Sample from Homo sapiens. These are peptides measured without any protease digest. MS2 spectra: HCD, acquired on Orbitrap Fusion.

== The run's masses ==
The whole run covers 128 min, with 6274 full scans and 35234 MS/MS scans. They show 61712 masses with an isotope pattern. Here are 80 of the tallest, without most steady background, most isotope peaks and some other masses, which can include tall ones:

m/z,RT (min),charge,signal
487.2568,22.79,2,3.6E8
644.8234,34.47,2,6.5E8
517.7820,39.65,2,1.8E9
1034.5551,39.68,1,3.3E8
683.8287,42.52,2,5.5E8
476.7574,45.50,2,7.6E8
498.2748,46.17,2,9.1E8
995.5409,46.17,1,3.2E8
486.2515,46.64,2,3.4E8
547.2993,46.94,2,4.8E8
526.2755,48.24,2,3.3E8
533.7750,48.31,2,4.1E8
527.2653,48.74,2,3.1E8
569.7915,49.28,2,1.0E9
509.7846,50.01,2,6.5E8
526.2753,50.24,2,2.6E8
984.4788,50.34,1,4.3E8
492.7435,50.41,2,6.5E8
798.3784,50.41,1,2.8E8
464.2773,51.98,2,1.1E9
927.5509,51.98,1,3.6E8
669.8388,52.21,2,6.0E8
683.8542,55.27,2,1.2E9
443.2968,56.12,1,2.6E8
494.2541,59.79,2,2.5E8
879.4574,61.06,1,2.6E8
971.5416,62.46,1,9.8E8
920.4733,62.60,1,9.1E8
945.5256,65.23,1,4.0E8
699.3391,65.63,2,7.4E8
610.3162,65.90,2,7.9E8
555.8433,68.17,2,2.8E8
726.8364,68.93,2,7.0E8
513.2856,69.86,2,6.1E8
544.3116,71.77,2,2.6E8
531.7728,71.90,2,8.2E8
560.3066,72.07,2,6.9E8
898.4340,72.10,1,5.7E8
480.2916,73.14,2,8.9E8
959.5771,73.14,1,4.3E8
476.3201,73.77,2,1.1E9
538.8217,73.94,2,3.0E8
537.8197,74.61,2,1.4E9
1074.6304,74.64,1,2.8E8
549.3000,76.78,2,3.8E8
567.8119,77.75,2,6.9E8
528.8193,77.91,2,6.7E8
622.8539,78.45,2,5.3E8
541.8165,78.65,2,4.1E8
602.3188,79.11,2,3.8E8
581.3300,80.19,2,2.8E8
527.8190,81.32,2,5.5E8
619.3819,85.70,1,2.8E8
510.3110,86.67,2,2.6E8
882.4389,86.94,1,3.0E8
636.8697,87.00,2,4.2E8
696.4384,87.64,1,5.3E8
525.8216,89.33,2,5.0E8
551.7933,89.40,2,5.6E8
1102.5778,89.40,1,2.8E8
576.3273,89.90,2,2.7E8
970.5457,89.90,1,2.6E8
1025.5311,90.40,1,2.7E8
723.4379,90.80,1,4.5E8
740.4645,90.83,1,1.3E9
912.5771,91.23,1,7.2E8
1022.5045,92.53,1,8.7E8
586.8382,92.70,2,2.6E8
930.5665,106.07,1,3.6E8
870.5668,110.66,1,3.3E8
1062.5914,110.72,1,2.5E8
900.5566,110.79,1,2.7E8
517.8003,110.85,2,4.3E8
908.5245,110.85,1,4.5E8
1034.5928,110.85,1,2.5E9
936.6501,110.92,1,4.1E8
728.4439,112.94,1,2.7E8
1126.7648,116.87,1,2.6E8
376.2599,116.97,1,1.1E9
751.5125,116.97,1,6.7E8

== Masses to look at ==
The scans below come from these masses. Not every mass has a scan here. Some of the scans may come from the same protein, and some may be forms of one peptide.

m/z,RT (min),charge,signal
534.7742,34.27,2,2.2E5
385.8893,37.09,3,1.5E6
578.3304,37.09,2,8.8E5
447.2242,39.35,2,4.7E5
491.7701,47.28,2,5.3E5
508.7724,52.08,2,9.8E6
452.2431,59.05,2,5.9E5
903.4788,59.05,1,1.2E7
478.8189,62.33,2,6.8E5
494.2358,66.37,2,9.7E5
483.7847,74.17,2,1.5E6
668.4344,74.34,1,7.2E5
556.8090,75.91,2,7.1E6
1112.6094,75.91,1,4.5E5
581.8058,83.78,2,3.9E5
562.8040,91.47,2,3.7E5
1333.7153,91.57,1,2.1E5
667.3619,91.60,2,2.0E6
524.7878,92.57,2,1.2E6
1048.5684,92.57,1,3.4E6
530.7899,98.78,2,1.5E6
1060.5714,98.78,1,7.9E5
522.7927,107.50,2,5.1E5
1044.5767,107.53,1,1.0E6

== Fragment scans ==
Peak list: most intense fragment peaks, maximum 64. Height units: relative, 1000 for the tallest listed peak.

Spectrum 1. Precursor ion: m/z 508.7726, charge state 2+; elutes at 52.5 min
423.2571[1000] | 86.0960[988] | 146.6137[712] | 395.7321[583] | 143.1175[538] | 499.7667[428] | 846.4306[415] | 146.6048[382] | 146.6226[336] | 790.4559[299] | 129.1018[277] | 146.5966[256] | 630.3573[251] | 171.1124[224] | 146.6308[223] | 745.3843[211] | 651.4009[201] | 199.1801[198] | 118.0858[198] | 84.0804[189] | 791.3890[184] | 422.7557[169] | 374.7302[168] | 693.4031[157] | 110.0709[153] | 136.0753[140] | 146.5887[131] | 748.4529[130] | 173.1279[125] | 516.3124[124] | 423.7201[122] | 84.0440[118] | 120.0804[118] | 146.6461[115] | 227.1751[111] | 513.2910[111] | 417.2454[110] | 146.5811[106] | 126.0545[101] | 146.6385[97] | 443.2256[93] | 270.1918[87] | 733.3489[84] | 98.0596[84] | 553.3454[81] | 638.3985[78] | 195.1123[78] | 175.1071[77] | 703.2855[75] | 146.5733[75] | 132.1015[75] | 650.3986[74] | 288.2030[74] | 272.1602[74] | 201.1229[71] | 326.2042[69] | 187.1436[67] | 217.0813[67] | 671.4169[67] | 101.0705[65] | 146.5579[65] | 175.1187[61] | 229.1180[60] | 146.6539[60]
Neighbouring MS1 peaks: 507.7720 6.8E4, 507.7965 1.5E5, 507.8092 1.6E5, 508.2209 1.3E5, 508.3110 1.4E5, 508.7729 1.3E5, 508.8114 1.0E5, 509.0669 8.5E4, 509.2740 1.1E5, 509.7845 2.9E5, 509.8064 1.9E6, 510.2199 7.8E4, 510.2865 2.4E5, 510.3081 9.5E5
Labelled peaks: 84.04: immonium E-H2O, 86.10: immonium L/I, 132.10: y1, 143.12: a2, 171.11: b2, 270.19: y2-H2O, 272.16: b3, 288.20: y2, 417.25: y3, 423.72: y7²⁺, 443.23: b8²⁺, 499.77: precursor-H2O²⁺, 516.31: y4, 630.36: y5, 745.38: y6, 846.43: y7
Rank 1: GLTDNVERI (prob. 0.99)
From: Protein dpy-30 homolog (DPY30, Q9C005)

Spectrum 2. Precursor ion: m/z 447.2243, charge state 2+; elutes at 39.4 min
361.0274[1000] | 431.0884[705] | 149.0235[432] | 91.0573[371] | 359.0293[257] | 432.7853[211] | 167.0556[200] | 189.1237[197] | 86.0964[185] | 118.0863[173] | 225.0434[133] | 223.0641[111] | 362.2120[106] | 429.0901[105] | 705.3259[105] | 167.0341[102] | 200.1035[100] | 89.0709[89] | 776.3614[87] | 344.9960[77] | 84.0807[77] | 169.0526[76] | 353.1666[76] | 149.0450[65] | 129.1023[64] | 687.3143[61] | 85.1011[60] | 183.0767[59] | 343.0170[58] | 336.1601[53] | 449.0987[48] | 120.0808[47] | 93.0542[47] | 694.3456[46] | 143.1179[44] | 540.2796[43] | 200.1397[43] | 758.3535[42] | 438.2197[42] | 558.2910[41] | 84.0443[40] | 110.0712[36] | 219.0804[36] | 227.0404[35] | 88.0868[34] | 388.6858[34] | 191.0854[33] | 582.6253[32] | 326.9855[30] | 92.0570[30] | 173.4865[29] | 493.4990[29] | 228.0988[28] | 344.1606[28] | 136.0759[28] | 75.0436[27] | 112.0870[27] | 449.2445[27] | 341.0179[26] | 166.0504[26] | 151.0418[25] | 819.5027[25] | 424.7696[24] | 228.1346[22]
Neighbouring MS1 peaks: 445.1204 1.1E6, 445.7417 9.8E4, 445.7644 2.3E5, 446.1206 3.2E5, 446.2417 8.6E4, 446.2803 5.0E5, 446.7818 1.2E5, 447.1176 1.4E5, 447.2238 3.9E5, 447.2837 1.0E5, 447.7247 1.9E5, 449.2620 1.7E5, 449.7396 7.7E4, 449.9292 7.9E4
Labelled peaks: 84.04: immonium Q-NH3, 86.10: immonium L/I, 118.09: y1, 183.08: b2-NH3, 189.12: y2, 200.10: b2, 336.16: y3, 344.16: b4, 438.22: precursor-H2O²⁺, 449.24: y4, 540.28: b6-H2O, 558.29: b6, 687.31: b7-H2O, 694.35: y7, 705.33: b7, 758.35: b8-H2O, 776.36: b8
Rank 1: AQSGTIM(+15.99)AV (prob. 0.99)
From: Dual specificity mitogen-activated protein kinase kinase 3 (MAP2K3, P46734)

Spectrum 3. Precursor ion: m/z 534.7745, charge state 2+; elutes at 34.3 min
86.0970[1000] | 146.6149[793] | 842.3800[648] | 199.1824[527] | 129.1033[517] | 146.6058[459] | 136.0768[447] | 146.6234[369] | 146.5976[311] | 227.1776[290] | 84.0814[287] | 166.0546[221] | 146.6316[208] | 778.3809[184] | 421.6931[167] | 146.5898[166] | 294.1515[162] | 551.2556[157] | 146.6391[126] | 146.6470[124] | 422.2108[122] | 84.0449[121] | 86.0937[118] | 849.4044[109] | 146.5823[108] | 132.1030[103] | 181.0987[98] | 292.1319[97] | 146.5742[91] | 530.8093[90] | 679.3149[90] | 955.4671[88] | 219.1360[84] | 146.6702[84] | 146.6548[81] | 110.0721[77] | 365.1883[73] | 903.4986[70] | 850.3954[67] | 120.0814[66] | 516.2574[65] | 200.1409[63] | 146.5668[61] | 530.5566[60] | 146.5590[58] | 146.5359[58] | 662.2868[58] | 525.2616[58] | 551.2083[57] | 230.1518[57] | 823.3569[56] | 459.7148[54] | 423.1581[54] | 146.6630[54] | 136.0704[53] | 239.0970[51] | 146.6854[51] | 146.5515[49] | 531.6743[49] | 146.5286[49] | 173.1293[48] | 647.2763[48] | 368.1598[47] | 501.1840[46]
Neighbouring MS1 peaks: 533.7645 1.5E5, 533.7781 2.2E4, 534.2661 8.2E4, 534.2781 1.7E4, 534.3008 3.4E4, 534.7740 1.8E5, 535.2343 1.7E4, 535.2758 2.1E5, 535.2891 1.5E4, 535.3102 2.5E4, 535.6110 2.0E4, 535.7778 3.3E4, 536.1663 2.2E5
Labelled peaks: 84.04: immonium E-H2O, 84.08: immonium K-NH3, 86.10: immonium L/I, 136.08: immonium Y, 166.05: y1, 199.18: a2, 227.18: b2, 230.15: y2-CH4SO, 294.15: y2, 365.19: y3, 421.69: y7²⁺, 422.21: y4, 551.26: y5, 662.29: y6-NH3, 679.31: y6, 778.38: y7-CH4SO, 842.38: y7, 903.50: b8, 955.47: y8
Rank 1: LLYQEGAKM(+15.99) (prob. 0.99)
From: Junction plakoglobin (JUP, P14923)

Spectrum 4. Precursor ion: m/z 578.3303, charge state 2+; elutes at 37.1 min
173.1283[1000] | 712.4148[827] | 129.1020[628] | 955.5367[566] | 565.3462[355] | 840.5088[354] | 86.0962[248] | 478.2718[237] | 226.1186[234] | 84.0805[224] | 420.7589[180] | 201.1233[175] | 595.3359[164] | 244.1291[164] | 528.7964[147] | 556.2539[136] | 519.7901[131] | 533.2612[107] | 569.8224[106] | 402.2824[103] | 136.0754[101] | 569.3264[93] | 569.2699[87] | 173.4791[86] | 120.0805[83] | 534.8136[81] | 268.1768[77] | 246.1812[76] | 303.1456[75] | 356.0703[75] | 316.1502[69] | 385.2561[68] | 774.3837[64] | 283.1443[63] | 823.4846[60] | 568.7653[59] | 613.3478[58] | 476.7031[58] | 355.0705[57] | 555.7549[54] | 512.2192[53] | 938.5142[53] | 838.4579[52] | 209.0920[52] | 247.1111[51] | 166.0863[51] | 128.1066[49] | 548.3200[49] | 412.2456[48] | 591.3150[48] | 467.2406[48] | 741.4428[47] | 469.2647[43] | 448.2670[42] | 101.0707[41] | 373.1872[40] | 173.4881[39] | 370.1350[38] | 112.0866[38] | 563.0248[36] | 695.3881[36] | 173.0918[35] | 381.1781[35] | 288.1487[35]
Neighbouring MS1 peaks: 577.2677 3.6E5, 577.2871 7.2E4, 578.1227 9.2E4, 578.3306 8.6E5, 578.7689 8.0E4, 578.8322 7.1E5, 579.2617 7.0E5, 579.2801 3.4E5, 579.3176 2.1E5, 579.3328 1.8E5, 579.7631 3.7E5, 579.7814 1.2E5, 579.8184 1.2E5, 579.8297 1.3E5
Labelled peaks: 84.08: immonium K-NH3, 86.10: immonium L/I, 112.09: immonium R-NH3, 120.08: immonium F, 136.08: immonium Y, 173.13: a2, 201.12: b2, 244.13: internal DK, 246.18: y2, 316.15: b3, 385.26: y3-NH3, 402.28: y3, 412.25: y6-NH3²⁺, 420.76: y6²⁺, 448.27: internal YRK, 467.24: internal FYR, 469.26: y7-H2O²⁺, 478.27: y7²⁺, 519.79: b8²⁺, 534.81: y8²⁺, 548.32: y4-NH3, 565.35: y4, 569.33: precursor-H2O²⁺, 569.82: precursor-NH3²⁺, 591.32: b5, 595.34: internal KFYR, 695.39: y5-NH3, 712.41: y5, 823.48: y6-NH3, 840.51: y6, 938.51: y7-NH3, 955.54: y7
Rank 1: SLDKFYRKV (prob. 0.99)
From: Dual specificity mitogen-activated protein kinase kinase 3 (MAP2K3, P46734)

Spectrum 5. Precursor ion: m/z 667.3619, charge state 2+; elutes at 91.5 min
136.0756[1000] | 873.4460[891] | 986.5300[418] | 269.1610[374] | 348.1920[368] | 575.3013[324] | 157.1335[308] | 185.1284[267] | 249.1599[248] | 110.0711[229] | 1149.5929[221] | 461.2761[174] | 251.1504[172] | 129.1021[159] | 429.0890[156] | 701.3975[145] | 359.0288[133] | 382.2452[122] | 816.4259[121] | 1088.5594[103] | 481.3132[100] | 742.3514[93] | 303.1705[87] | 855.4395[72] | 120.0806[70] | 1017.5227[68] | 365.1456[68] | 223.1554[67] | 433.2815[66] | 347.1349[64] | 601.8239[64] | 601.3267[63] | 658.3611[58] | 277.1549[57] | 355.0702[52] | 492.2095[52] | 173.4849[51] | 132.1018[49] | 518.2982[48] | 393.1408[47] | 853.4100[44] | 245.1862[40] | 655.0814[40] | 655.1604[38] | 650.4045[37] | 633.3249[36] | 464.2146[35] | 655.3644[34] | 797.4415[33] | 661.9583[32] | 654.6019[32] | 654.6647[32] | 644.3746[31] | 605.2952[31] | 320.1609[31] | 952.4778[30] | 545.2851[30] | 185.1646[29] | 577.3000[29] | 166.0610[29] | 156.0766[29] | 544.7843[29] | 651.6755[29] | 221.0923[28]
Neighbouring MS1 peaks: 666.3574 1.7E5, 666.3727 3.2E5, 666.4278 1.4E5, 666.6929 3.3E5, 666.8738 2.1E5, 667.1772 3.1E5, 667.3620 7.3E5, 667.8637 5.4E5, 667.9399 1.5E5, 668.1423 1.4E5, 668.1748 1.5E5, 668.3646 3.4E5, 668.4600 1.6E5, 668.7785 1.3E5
Labelled peaks: 110.07: immonium H, 132.10: y1, 136.08: immonium Y, 157.13: a2, 185.13: b2, 221.09: internal GY, 249.16: internal LY-CO, 251.15: y2-H2O, 269.16: y2, 277.15: internal LY, 320.16: internal GYV, 348.19: b3, 382.25: y3, 393.14: internal GDGY, 433.28: a4, 461.28: b4, 481.31: y4, 518.30: b5, 575.30: y10²⁺, 633.32: b6, 644.37: y5, 658.36: precursor-H2O²⁺, 701.40: y6, 816.43: y7, 853.41: b8, 855.44: y8-H2O, 873.45: y8, 952.48: b9, 986.53: y9, 1149.59: y10
Rank 1: ALYIGDGYVIHL (prob. 0.99)
From: Phospholipase A and acyltransferase 4 (PLAAT4, Q9UL19)

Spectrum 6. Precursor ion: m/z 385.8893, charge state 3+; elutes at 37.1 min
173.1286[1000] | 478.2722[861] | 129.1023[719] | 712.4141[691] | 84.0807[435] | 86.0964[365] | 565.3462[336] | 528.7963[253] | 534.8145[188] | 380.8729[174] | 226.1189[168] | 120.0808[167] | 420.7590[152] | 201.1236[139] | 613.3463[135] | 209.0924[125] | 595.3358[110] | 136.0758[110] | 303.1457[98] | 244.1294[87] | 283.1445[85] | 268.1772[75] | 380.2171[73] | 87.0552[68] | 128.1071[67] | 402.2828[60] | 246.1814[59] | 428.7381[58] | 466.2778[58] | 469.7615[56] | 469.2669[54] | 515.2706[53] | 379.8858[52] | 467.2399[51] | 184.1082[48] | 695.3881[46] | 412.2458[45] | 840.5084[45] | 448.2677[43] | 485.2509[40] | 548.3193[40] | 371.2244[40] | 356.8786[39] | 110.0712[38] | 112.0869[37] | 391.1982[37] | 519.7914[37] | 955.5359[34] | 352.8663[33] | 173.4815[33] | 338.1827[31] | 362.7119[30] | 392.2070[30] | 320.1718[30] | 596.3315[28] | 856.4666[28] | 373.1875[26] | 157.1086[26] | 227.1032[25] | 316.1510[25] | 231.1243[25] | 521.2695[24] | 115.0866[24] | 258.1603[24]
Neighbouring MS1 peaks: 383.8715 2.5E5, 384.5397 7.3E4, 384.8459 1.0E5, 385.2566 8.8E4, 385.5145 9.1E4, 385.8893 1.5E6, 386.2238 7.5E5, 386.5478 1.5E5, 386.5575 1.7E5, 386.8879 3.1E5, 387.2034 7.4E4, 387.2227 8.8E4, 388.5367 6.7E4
Same neutral mass as scan 4, in a different charge state and at about the same time. Shared peaks include that scan's y3, y4, y5, y6, y6²⁺, y7, y7²⁺ and y8²⁺.
Labelled peaks: 84.08: immonium K-NH3, 86.10: immonium L/I, 112.09: immonium R-NH3, 120.08: immonium F, 136.08: immonium Y, 173.13: a2, 201.12: b2, 244.13: internal DK, 246.18: y2, 316.15: b3, 320.17: internal YR, 356.88: y8³⁺, 379.89: precursor-H2O³⁺, 380.22: precursor-NH3³⁺, 391.20: internal DKF, 402.28: y3, 412.25: y6-NH3²⁺, 420.76: y6²⁺, 448.27: internal YRK, 467.24: internal FYR, 469.27: y7-H2O²⁺, 469.76: y7-NH3²⁺, 478.27: y7²⁺, 519.79: b8²⁺, 534.81: y8²⁺, 548.32: y4-NH3, 565.35: y4, 595.34: internal KFYR, 695.39: y5-NH3, 712.41: y5, 840.51: y6, 955.54: y7
Rank 1: SLDKFYRKV (prob. 0.99)
From: Dual specificity mitogen-activated protein kinase kinase 3 (MAP2K3, P46734)

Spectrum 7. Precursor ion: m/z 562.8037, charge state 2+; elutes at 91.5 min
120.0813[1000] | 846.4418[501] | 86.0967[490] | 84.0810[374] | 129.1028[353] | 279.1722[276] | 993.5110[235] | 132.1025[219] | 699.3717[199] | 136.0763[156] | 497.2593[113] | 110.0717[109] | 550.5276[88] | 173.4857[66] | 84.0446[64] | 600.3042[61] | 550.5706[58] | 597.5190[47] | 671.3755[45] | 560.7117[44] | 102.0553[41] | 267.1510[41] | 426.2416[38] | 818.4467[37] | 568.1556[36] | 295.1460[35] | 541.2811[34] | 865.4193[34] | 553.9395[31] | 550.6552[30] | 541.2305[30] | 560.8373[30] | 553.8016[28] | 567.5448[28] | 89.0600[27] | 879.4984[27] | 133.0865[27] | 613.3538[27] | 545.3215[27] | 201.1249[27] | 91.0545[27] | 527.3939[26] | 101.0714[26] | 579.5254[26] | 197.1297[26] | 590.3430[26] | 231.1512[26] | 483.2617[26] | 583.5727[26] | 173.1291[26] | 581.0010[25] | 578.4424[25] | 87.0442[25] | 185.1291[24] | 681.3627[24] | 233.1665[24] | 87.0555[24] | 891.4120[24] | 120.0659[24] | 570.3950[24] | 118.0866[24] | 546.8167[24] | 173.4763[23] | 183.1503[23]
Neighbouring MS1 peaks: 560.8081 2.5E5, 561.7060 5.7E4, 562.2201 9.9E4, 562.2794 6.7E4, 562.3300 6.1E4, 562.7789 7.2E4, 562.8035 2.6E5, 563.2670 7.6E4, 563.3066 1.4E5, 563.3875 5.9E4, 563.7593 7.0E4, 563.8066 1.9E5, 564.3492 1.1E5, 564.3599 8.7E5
Labelled peaks: 84.04: immonium E-H2O, 84.08: immonium K-NH3, 86.10: immonium L/I, 102.06: immonium E, 120.08: immonium F, 132.10: y1, 267.15: internal FF-CO, 279.17: y2, 295.15: internal FF, 426.24: y3, 497.26: b9²⁺, 553.80: precursor-H2O²⁺, 600.30: b6, 671.38: a7, 681.36: b7-H2O, 699.37: b7, 818.45: a8, 846.44: b8, 865.42: y8-H2O, 993.51: b9
Rank 1: KLGDGEVFFL (prob. 0.90)
From: Rho GTPase-activating protein 10 (ARHGAP10, A1A4S6)

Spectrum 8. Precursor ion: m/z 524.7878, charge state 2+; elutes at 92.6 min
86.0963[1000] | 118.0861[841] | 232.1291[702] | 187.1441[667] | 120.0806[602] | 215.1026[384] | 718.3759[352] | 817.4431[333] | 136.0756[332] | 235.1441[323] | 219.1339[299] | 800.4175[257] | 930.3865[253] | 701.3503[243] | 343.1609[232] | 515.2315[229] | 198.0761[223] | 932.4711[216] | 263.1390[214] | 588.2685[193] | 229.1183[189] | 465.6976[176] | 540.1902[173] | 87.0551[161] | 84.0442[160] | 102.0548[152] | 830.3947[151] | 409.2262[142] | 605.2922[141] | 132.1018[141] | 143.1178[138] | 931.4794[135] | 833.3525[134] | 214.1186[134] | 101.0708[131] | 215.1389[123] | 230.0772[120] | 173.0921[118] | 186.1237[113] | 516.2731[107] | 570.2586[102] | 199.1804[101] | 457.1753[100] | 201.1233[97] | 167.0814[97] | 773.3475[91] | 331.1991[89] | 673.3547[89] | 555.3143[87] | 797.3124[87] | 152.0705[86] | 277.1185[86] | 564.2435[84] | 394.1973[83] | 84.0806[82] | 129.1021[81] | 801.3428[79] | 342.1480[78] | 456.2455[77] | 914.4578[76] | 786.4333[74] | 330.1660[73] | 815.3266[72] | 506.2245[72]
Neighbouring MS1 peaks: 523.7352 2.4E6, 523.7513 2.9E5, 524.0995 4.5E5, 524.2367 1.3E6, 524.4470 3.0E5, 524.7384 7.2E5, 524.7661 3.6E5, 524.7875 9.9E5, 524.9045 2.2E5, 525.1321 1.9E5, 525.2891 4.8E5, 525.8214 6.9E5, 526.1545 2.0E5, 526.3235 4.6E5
Labelled peaks: 86.10: immonium L/I, 87.06: immonium N, 118.09: y1, 136.08: immonium Y, 201.12: internal LD-CO, 214.12: y2-H2O, 215.10: y2-NH3, 229.12: internal LD, 230.08: internal DN, 232.13: y2, 235.14: a2, 263.14: b2, 331.20: y3, 343.16: internal LDN, 456.25: internal LDNL, 516.27: precursor-NH3²⁺, 588.27: b5-NH3, 605.29: b5, 673.35: y6, 701.35: b6-NH3, 718.38: b6, 786.43: y7, 800.42: b7-NH3, 817.44: b7, 914.46: b8-NH3, 931.48: b8
Rank 1: YVLDNLVNV (prob. 0.99)
From: Acetyl-CoA carboxylase 1 (ACACA, Q13085)

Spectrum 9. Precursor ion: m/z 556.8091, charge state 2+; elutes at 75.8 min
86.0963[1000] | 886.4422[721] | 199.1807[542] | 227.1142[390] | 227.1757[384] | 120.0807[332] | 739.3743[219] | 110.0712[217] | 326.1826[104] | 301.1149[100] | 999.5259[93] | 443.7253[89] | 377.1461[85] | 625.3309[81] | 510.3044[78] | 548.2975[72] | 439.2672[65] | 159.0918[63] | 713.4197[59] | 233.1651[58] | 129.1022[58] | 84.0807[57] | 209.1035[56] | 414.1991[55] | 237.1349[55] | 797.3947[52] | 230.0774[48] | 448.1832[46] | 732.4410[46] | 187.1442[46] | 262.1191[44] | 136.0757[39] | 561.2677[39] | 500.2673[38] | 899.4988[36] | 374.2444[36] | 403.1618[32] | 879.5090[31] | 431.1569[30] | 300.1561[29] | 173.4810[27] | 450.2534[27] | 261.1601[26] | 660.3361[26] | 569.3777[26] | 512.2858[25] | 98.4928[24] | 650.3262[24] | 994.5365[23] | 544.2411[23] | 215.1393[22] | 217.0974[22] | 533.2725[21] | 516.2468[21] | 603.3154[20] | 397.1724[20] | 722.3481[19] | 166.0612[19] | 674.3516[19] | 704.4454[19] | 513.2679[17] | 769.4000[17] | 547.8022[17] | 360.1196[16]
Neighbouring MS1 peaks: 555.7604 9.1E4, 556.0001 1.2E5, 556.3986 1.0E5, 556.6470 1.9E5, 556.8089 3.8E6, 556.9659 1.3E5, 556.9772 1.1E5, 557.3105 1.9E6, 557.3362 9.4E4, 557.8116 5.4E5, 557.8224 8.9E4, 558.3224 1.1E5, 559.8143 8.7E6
Labelled peaks: 86.10: immonium L/I, 110.07: immonium H, 120.08: immonium F, 199.18: a2, 209.10: y2-H2O, 227.11: y2, 227.18: b2, 230.08: internal ND, 233.17: internal LF-CO, 237.13: internal VH, 261.16: internal LF, 262.12: internal FN, 300.16: internal DAL, 301.11: internal NDA, 326.18: y3, 374.24: b3, 377.15: internal FND, 414.20: internal NDAL, 439.27: y4, 443.73: y8²⁺, 448.18: internal FNDA, 500.27: y9²⁺, 510.30: y5, 512.29: b9²⁺, 547.80: precursor-H2O²⁺, 548.30: precursor-NH3²⁺, 603.32: b5, 625.33: y6, 674.35: b6, 722.35: y7-NH3, 739.37: y7, 886.44: y8, 999.53: y9
Rank 1: ILFNDALVHA (prob. 0.99)
From: Alsin (ALS2, Q96Q42)

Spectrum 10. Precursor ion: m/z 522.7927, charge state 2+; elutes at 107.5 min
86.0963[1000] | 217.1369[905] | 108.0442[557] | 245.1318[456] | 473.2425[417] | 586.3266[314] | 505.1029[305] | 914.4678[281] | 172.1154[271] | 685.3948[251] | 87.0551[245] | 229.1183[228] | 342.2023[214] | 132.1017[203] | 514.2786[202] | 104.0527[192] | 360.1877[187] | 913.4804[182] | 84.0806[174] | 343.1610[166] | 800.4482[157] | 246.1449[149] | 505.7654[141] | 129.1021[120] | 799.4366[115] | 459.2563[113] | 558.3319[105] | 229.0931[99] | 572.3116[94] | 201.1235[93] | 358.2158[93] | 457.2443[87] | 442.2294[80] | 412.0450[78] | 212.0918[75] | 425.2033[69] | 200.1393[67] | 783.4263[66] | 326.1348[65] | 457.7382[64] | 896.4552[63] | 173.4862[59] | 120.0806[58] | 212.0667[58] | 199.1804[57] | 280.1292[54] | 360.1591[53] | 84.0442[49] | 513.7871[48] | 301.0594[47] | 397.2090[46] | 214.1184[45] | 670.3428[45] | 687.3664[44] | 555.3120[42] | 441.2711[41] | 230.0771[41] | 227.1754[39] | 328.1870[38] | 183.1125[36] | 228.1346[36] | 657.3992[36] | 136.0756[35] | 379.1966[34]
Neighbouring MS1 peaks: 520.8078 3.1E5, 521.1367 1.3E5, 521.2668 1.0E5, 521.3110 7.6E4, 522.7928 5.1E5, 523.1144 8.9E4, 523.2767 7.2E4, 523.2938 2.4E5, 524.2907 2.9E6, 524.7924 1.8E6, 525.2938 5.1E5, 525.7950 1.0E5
Labelled peaks: 86.10: immonium L/I, 87.06: immonium N, 104.05: immonium M, 132.10: y1, 199.18: internal IL-CO, 214.12: internal VN, 217.14: a2, 227.18: internal IL, 228.13: y2-H2O, 229.09: internal NN, 229.12: y2-NH3, 245.13: b2, 246.14: y2, 328.19: internal DIV, 342.20: internal ILD, 343.16: y3-NH3, 358.22: b3, 360.19: y3, 441.27: internal LDIV, 442.23: y4-NH3, 459.26: y4, 473.24: b4, 513.79: precursor-H2O²⁺, 514.28: precursor-NH3²⁺, 555.31: y5-NH3, 558.33: a5, 586.33: b5, 657.40: a6, 670.34: y6-NH3, 685.39: b6, 687.37: y6, 783.43: y7-NH3, 799.44: b7, 800.45: y7, 896.46: b8-NH3, 913.48: b8
Rank 1: MILDIVNNL (prob. 0.99)
From: Bridge-like lipid transfer protein family member 2 (BLTP2, Q14667)

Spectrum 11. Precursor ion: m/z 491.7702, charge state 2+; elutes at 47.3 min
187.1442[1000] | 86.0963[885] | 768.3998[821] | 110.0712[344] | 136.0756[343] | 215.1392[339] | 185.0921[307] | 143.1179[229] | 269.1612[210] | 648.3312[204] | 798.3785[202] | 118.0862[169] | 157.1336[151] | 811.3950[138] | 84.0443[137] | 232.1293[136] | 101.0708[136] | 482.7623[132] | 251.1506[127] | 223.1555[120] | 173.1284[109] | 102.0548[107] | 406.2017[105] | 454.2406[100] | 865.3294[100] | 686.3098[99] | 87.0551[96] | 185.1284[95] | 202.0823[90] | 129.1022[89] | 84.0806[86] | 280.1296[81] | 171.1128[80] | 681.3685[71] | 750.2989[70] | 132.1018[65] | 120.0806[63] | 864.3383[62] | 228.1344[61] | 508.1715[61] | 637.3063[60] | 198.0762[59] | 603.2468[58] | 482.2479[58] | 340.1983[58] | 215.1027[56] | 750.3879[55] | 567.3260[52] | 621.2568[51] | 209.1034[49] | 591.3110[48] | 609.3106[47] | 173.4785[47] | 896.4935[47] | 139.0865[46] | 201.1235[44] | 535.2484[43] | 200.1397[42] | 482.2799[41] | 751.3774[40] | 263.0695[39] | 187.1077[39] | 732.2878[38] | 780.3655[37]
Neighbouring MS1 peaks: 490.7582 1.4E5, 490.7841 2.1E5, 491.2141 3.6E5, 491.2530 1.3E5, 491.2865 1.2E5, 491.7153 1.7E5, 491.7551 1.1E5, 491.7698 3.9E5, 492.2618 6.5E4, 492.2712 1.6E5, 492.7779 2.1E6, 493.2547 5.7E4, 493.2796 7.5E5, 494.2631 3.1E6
Labelled peaks: 86.10: immonium L/I, 87.06: immonium N, 110.07: immonium H, 132.10: y1, 173.13: internal LS-CO, 187.14: a2, 200.14: internal NI-CO, 201.12: internal LS, 202.08: internal SN, 209.10: internal AH, 215.14: b2, 228.13: internal NI, 251.15: y2-H2O, 269.16: y2, 340.20: y3, 454.24: y4, 482.76: precursor-H2O²⁺, 567.33: y5, 681.37: y6, 750.39: y7-H2O, 751.38: y7-NH3, 768.40: y7
Rank 1: TLSNINAHI (prob. 0.99)
From: Plexin-A3 (PLXNA3, P51805)

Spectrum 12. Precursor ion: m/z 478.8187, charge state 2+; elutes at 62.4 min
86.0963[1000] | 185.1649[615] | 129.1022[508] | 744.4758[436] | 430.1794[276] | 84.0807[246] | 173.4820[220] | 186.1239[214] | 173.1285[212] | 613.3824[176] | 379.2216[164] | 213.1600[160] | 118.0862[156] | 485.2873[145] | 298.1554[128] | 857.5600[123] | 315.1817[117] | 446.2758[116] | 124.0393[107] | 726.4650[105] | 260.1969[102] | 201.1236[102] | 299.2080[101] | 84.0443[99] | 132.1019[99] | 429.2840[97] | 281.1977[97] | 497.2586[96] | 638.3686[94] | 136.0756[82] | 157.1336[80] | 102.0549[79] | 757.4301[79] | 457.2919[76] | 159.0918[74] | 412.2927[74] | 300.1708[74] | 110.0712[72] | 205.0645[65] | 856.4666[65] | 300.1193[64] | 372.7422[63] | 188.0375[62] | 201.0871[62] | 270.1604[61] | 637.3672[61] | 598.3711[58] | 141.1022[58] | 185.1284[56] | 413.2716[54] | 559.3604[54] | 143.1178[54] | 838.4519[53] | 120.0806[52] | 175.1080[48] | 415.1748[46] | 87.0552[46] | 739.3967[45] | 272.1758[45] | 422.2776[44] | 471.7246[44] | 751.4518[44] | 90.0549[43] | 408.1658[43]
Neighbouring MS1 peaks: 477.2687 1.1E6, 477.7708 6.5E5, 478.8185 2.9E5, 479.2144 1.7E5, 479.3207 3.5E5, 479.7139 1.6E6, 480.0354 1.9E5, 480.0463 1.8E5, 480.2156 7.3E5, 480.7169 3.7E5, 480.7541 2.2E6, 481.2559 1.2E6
Labelled peaks: 84.08: immonium K-NH3, 86.10: immonium L/I, 132.10: y1, 159.09: immonium W, 185.16: a2, 213.16: b2, 260.20: y2, 299.21: internal LGK, 372.74: y6²⁺, 412.29: internal LGKI, 413.27: b7²⁺, 429.28: y7²⁺, 446.28: y3, 485.29: internal GKIW, 559.36: y4, 744.48: y6, 857.56: y7
Rank 1: VLGKIWKL (prob. 0.95)
From: EH domain-containing protein 1 (EHD1, Q9H4M9) (or a close relative)

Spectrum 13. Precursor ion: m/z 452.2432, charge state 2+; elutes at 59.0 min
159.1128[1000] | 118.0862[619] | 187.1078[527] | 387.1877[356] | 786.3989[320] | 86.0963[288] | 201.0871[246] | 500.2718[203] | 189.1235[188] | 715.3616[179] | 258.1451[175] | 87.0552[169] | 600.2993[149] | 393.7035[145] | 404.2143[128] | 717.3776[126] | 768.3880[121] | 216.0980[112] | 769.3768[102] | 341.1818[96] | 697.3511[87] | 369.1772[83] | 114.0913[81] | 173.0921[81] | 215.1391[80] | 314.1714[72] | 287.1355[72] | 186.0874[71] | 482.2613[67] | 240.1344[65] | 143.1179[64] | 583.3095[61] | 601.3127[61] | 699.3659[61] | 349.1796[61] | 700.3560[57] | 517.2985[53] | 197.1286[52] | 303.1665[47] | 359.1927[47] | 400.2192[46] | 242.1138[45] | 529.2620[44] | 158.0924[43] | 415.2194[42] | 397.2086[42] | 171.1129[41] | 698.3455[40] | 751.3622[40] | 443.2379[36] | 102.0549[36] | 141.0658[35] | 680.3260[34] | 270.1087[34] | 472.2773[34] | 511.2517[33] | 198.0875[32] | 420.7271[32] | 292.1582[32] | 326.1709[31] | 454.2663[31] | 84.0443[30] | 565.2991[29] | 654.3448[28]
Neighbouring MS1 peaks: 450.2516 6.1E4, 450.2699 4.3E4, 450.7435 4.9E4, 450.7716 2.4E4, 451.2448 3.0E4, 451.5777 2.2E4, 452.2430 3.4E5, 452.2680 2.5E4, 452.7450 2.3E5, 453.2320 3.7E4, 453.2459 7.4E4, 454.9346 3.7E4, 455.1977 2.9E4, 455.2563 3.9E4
Labelled peaks: 84.04: immonium E-H2O, 86.10: immonium L/I, 87.06: immonium N, 102.05: immonium E, 118.09: y1, 158.09: internal NA-CO, 159.11: a2, 171.11: y2-H2O, 173.09: internal AT, 186.09: internal NA, 187.11: b2, 189.12: y2, 240.13: b3-H2O, 258.15: b3, 303.17: y3, 341.18: b4-H2O, 359.19: b4, 415.22: internal ATEL, 443.24: precursor-H2O²⁺, 583.31: b6-H2O, 697.35: b7-H2O, 699.37: y7-H2O, 700.36: y7-NH3, 715.36: b7, 717.38: y7, 768.39: b8-H2O, 769.38: b8-NH3, 786.40: b8
Rank 1: SVATELNAV (prob. 0.95)
From: Alsin (ALS2, Q96Q42)

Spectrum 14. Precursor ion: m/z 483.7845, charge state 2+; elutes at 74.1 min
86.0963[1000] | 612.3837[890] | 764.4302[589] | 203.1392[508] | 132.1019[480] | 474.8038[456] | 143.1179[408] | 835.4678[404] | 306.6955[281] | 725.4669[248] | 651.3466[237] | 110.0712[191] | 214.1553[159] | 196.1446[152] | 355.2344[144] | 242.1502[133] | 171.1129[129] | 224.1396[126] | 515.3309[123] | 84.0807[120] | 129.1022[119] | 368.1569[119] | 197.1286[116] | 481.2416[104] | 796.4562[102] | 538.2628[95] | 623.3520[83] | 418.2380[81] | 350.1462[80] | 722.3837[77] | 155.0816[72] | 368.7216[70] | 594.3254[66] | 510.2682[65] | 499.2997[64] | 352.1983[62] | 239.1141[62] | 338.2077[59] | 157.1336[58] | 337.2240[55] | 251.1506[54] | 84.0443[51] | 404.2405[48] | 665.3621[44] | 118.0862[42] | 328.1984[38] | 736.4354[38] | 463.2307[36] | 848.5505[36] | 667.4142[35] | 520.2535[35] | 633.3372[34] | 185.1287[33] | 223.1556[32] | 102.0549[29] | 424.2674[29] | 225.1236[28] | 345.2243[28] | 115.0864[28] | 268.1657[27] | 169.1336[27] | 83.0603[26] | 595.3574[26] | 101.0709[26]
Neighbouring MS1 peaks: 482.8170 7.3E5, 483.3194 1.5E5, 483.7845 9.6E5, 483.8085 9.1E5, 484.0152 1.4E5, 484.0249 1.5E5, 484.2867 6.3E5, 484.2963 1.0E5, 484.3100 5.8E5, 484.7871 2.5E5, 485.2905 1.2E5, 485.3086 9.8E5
Labelled peaks: 84.04: immonium E-H2O, 86.10: immonium L/I, 102.05: immonium E, 110.07: immonium H, 132.10: y1, 143.12: a2, 171.11: b2, 185.13: y2-H2O, 203.14: y2, 223.16: internal HL-CO, 239.11: internal TH, 251.15: internal HL, 350.15: internal ETH-H2O, 352.20: internal THL, 368.16: internal ETH, 418.24: b8²⁺, 481.24: internal LETH, 510.27: a5, 520.25: b5-H2O, 538.26: b5, 623.35: a6, 633.34: b6-H2O, 651.35: b6, 667.41: y6, 736.44: a7, 764.43: b7, 796.46: y7, 835.47: b8
Rank 1: GLETHLIAL (prob. 0.95)
From: N-alpha-acetyltransferase 25, NatB auxiliary subunit (NAA25, Q14CX7)

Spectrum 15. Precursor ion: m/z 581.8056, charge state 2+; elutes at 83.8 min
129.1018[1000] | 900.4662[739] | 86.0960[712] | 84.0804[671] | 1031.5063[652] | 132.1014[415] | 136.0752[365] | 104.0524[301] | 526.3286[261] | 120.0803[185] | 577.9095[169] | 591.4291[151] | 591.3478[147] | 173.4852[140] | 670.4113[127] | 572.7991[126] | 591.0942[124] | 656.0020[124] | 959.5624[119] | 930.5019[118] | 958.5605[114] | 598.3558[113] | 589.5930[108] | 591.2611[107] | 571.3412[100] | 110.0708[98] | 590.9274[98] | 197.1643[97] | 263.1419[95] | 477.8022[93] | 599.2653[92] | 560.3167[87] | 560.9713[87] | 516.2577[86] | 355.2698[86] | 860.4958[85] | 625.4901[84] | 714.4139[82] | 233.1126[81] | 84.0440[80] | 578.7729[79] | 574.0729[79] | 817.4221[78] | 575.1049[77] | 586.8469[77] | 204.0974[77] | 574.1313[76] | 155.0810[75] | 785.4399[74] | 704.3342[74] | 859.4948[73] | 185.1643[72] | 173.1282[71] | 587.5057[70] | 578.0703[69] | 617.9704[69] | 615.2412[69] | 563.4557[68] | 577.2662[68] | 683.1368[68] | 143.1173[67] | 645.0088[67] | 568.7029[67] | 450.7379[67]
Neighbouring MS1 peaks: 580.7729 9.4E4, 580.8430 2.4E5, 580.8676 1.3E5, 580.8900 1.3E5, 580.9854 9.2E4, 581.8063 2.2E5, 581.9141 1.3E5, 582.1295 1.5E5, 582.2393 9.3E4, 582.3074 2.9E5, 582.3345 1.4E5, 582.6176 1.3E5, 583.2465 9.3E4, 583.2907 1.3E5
Labelled peaks: 84.08: immonium K-NH3, 86.10: immonium L/I, 104.05: immonium M, 132.10: y1, 263.14: y2, 355.27: b3, 450.74: b8²⁺, 516.26: b9²⁺, 571.34: b5, 572.80: precursor-H2O²⁺, 670.41: b6, 785.44: b7, 900.47: b8, 1031.51: b9
Rank 1: KLLDTVDDML (prob. 0.99)
From: EH domain-containing protein 1 (EHD1, Q9H4M9)

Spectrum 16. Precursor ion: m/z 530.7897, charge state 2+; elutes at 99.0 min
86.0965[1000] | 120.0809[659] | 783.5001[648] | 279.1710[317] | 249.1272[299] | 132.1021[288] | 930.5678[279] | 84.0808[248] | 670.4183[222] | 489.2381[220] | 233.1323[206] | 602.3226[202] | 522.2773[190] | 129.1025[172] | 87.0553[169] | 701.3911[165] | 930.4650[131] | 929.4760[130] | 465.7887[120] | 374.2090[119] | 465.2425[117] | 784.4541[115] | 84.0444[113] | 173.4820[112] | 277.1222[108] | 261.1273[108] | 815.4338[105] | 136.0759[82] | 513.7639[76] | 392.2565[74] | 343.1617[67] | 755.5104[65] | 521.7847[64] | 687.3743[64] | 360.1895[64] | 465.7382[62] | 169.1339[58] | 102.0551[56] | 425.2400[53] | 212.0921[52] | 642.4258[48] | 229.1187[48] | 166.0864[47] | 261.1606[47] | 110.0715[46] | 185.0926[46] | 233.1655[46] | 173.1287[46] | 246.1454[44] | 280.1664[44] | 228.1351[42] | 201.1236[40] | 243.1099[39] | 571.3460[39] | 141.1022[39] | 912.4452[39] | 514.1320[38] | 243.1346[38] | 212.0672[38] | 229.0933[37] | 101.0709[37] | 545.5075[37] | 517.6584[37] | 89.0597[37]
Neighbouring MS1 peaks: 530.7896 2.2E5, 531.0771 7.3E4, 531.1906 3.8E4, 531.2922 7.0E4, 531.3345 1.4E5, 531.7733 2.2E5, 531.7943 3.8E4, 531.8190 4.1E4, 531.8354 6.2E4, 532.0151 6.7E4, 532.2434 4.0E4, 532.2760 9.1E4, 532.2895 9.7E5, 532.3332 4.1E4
Relative to scan 10, this peptide measures about 15.99 Da heavier. Recurring here: scan 10's y1, y2, y3 and y6. Moved by the same mass: that scan's b2 to 261.13, b3 to 374.21, b4 to 489.24, b5 to 602.32, b6 to 701.39.
Labelled peaks: 86.10: immonium L/I, 87.06: immonium N, 132.10: y1, 228.14: y2-H2O, 229.12: y2-NH3, 233.13: a2, 246.15: y2, 261.13: b2, 343.16: y3-NH3, 360.19: y3, 374.21: b3, 425.24: b4-CH4SO, 489.24: b4, 521.78: precursor-H2O²⁺, 522.28: precursor-NH3²⁺, 602.32: b5, 687.37: y6, 701.39: b6, 815.43: b7, 912.45: b8-NH3, 929.48: b8
Rank 1: M(+15.99)ILDIVNNL (prob. 0.99)
From: Bridge-like lipid transfer protein family member 2 (BLTP2, Q14667)

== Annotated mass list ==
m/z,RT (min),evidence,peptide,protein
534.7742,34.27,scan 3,LLYQEGAKM(+15.99),JUP
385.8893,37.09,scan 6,SLDKFYRKV,MAP2K3
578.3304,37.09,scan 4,SLDKFYRKV,MAP2K3
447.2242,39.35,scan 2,AQSGTIM(+15.99)AV,MAP2K3
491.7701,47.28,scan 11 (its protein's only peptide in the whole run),TLSNINAHI,PLXNA3 (rests on one peptide)
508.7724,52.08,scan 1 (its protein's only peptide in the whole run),GLTDNVERI,DPY30 (rests on one peptide)
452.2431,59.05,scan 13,SVATELNAV,ALS2
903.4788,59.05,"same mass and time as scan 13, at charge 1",SVATELNAV,ALS2
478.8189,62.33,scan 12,VLGKIWKL,EHD1 (or a close relative)
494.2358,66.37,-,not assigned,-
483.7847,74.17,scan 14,GLETHLIAL,NAA25
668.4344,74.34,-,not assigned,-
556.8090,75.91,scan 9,ILFNDALVHA,ALS2
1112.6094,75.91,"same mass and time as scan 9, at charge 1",ILFNDALVHA,ALS2
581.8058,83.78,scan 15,KLLDTVDDML,EHD1
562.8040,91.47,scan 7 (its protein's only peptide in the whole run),KLGDGEVFFL,ARHGAP10 (rests on one peptide)
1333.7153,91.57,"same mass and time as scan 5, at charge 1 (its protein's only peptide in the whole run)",ALYIGDGYVIHL,PLAAT4 (rests on one peptide)
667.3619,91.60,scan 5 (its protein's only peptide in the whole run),ALYIGDGYVIHL,PLAAT4 (rests on one peptide)
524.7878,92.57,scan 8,YVLDNLVNV,ACACA
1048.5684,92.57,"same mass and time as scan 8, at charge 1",YVLDNLVNV,ACACA
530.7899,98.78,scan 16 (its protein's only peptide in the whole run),M(+15.99)ILDIVNNL,BLTP2 (rests on one peptide)
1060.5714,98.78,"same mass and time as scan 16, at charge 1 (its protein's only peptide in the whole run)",M(+15.99)ILDIVNNL,BLTP2 (rests on one peptide)
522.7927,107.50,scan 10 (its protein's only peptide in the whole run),MILDIVNNL,BLTP2 (rests on one peptide)
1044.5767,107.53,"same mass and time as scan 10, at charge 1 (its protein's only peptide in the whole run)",MILDIVNNL,BLTP2 (rests on one peptide)

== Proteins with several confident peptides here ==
- Scans 2, 4 and 6: 2 peptides of Dual specificity mitogen-activated protein kinase kinase 3 (MAP2K3, P46734). These scans cover residues 84-92 and 146-154 of its 347 residues.
- Scans 9 and 13: 2 peptides of Alsin (ALS2, Q96Q42). These scans cover residues 300-308 and 937-946 of its 1657 residues.
- Scans 12 and 15: 2 peptides of EH domain-containing protein 1 (EHD1, Q9H4M9). These scans cover residues 377-386 and 480-487 of its 534 residues. 1 of the peptides could also come from a close relative.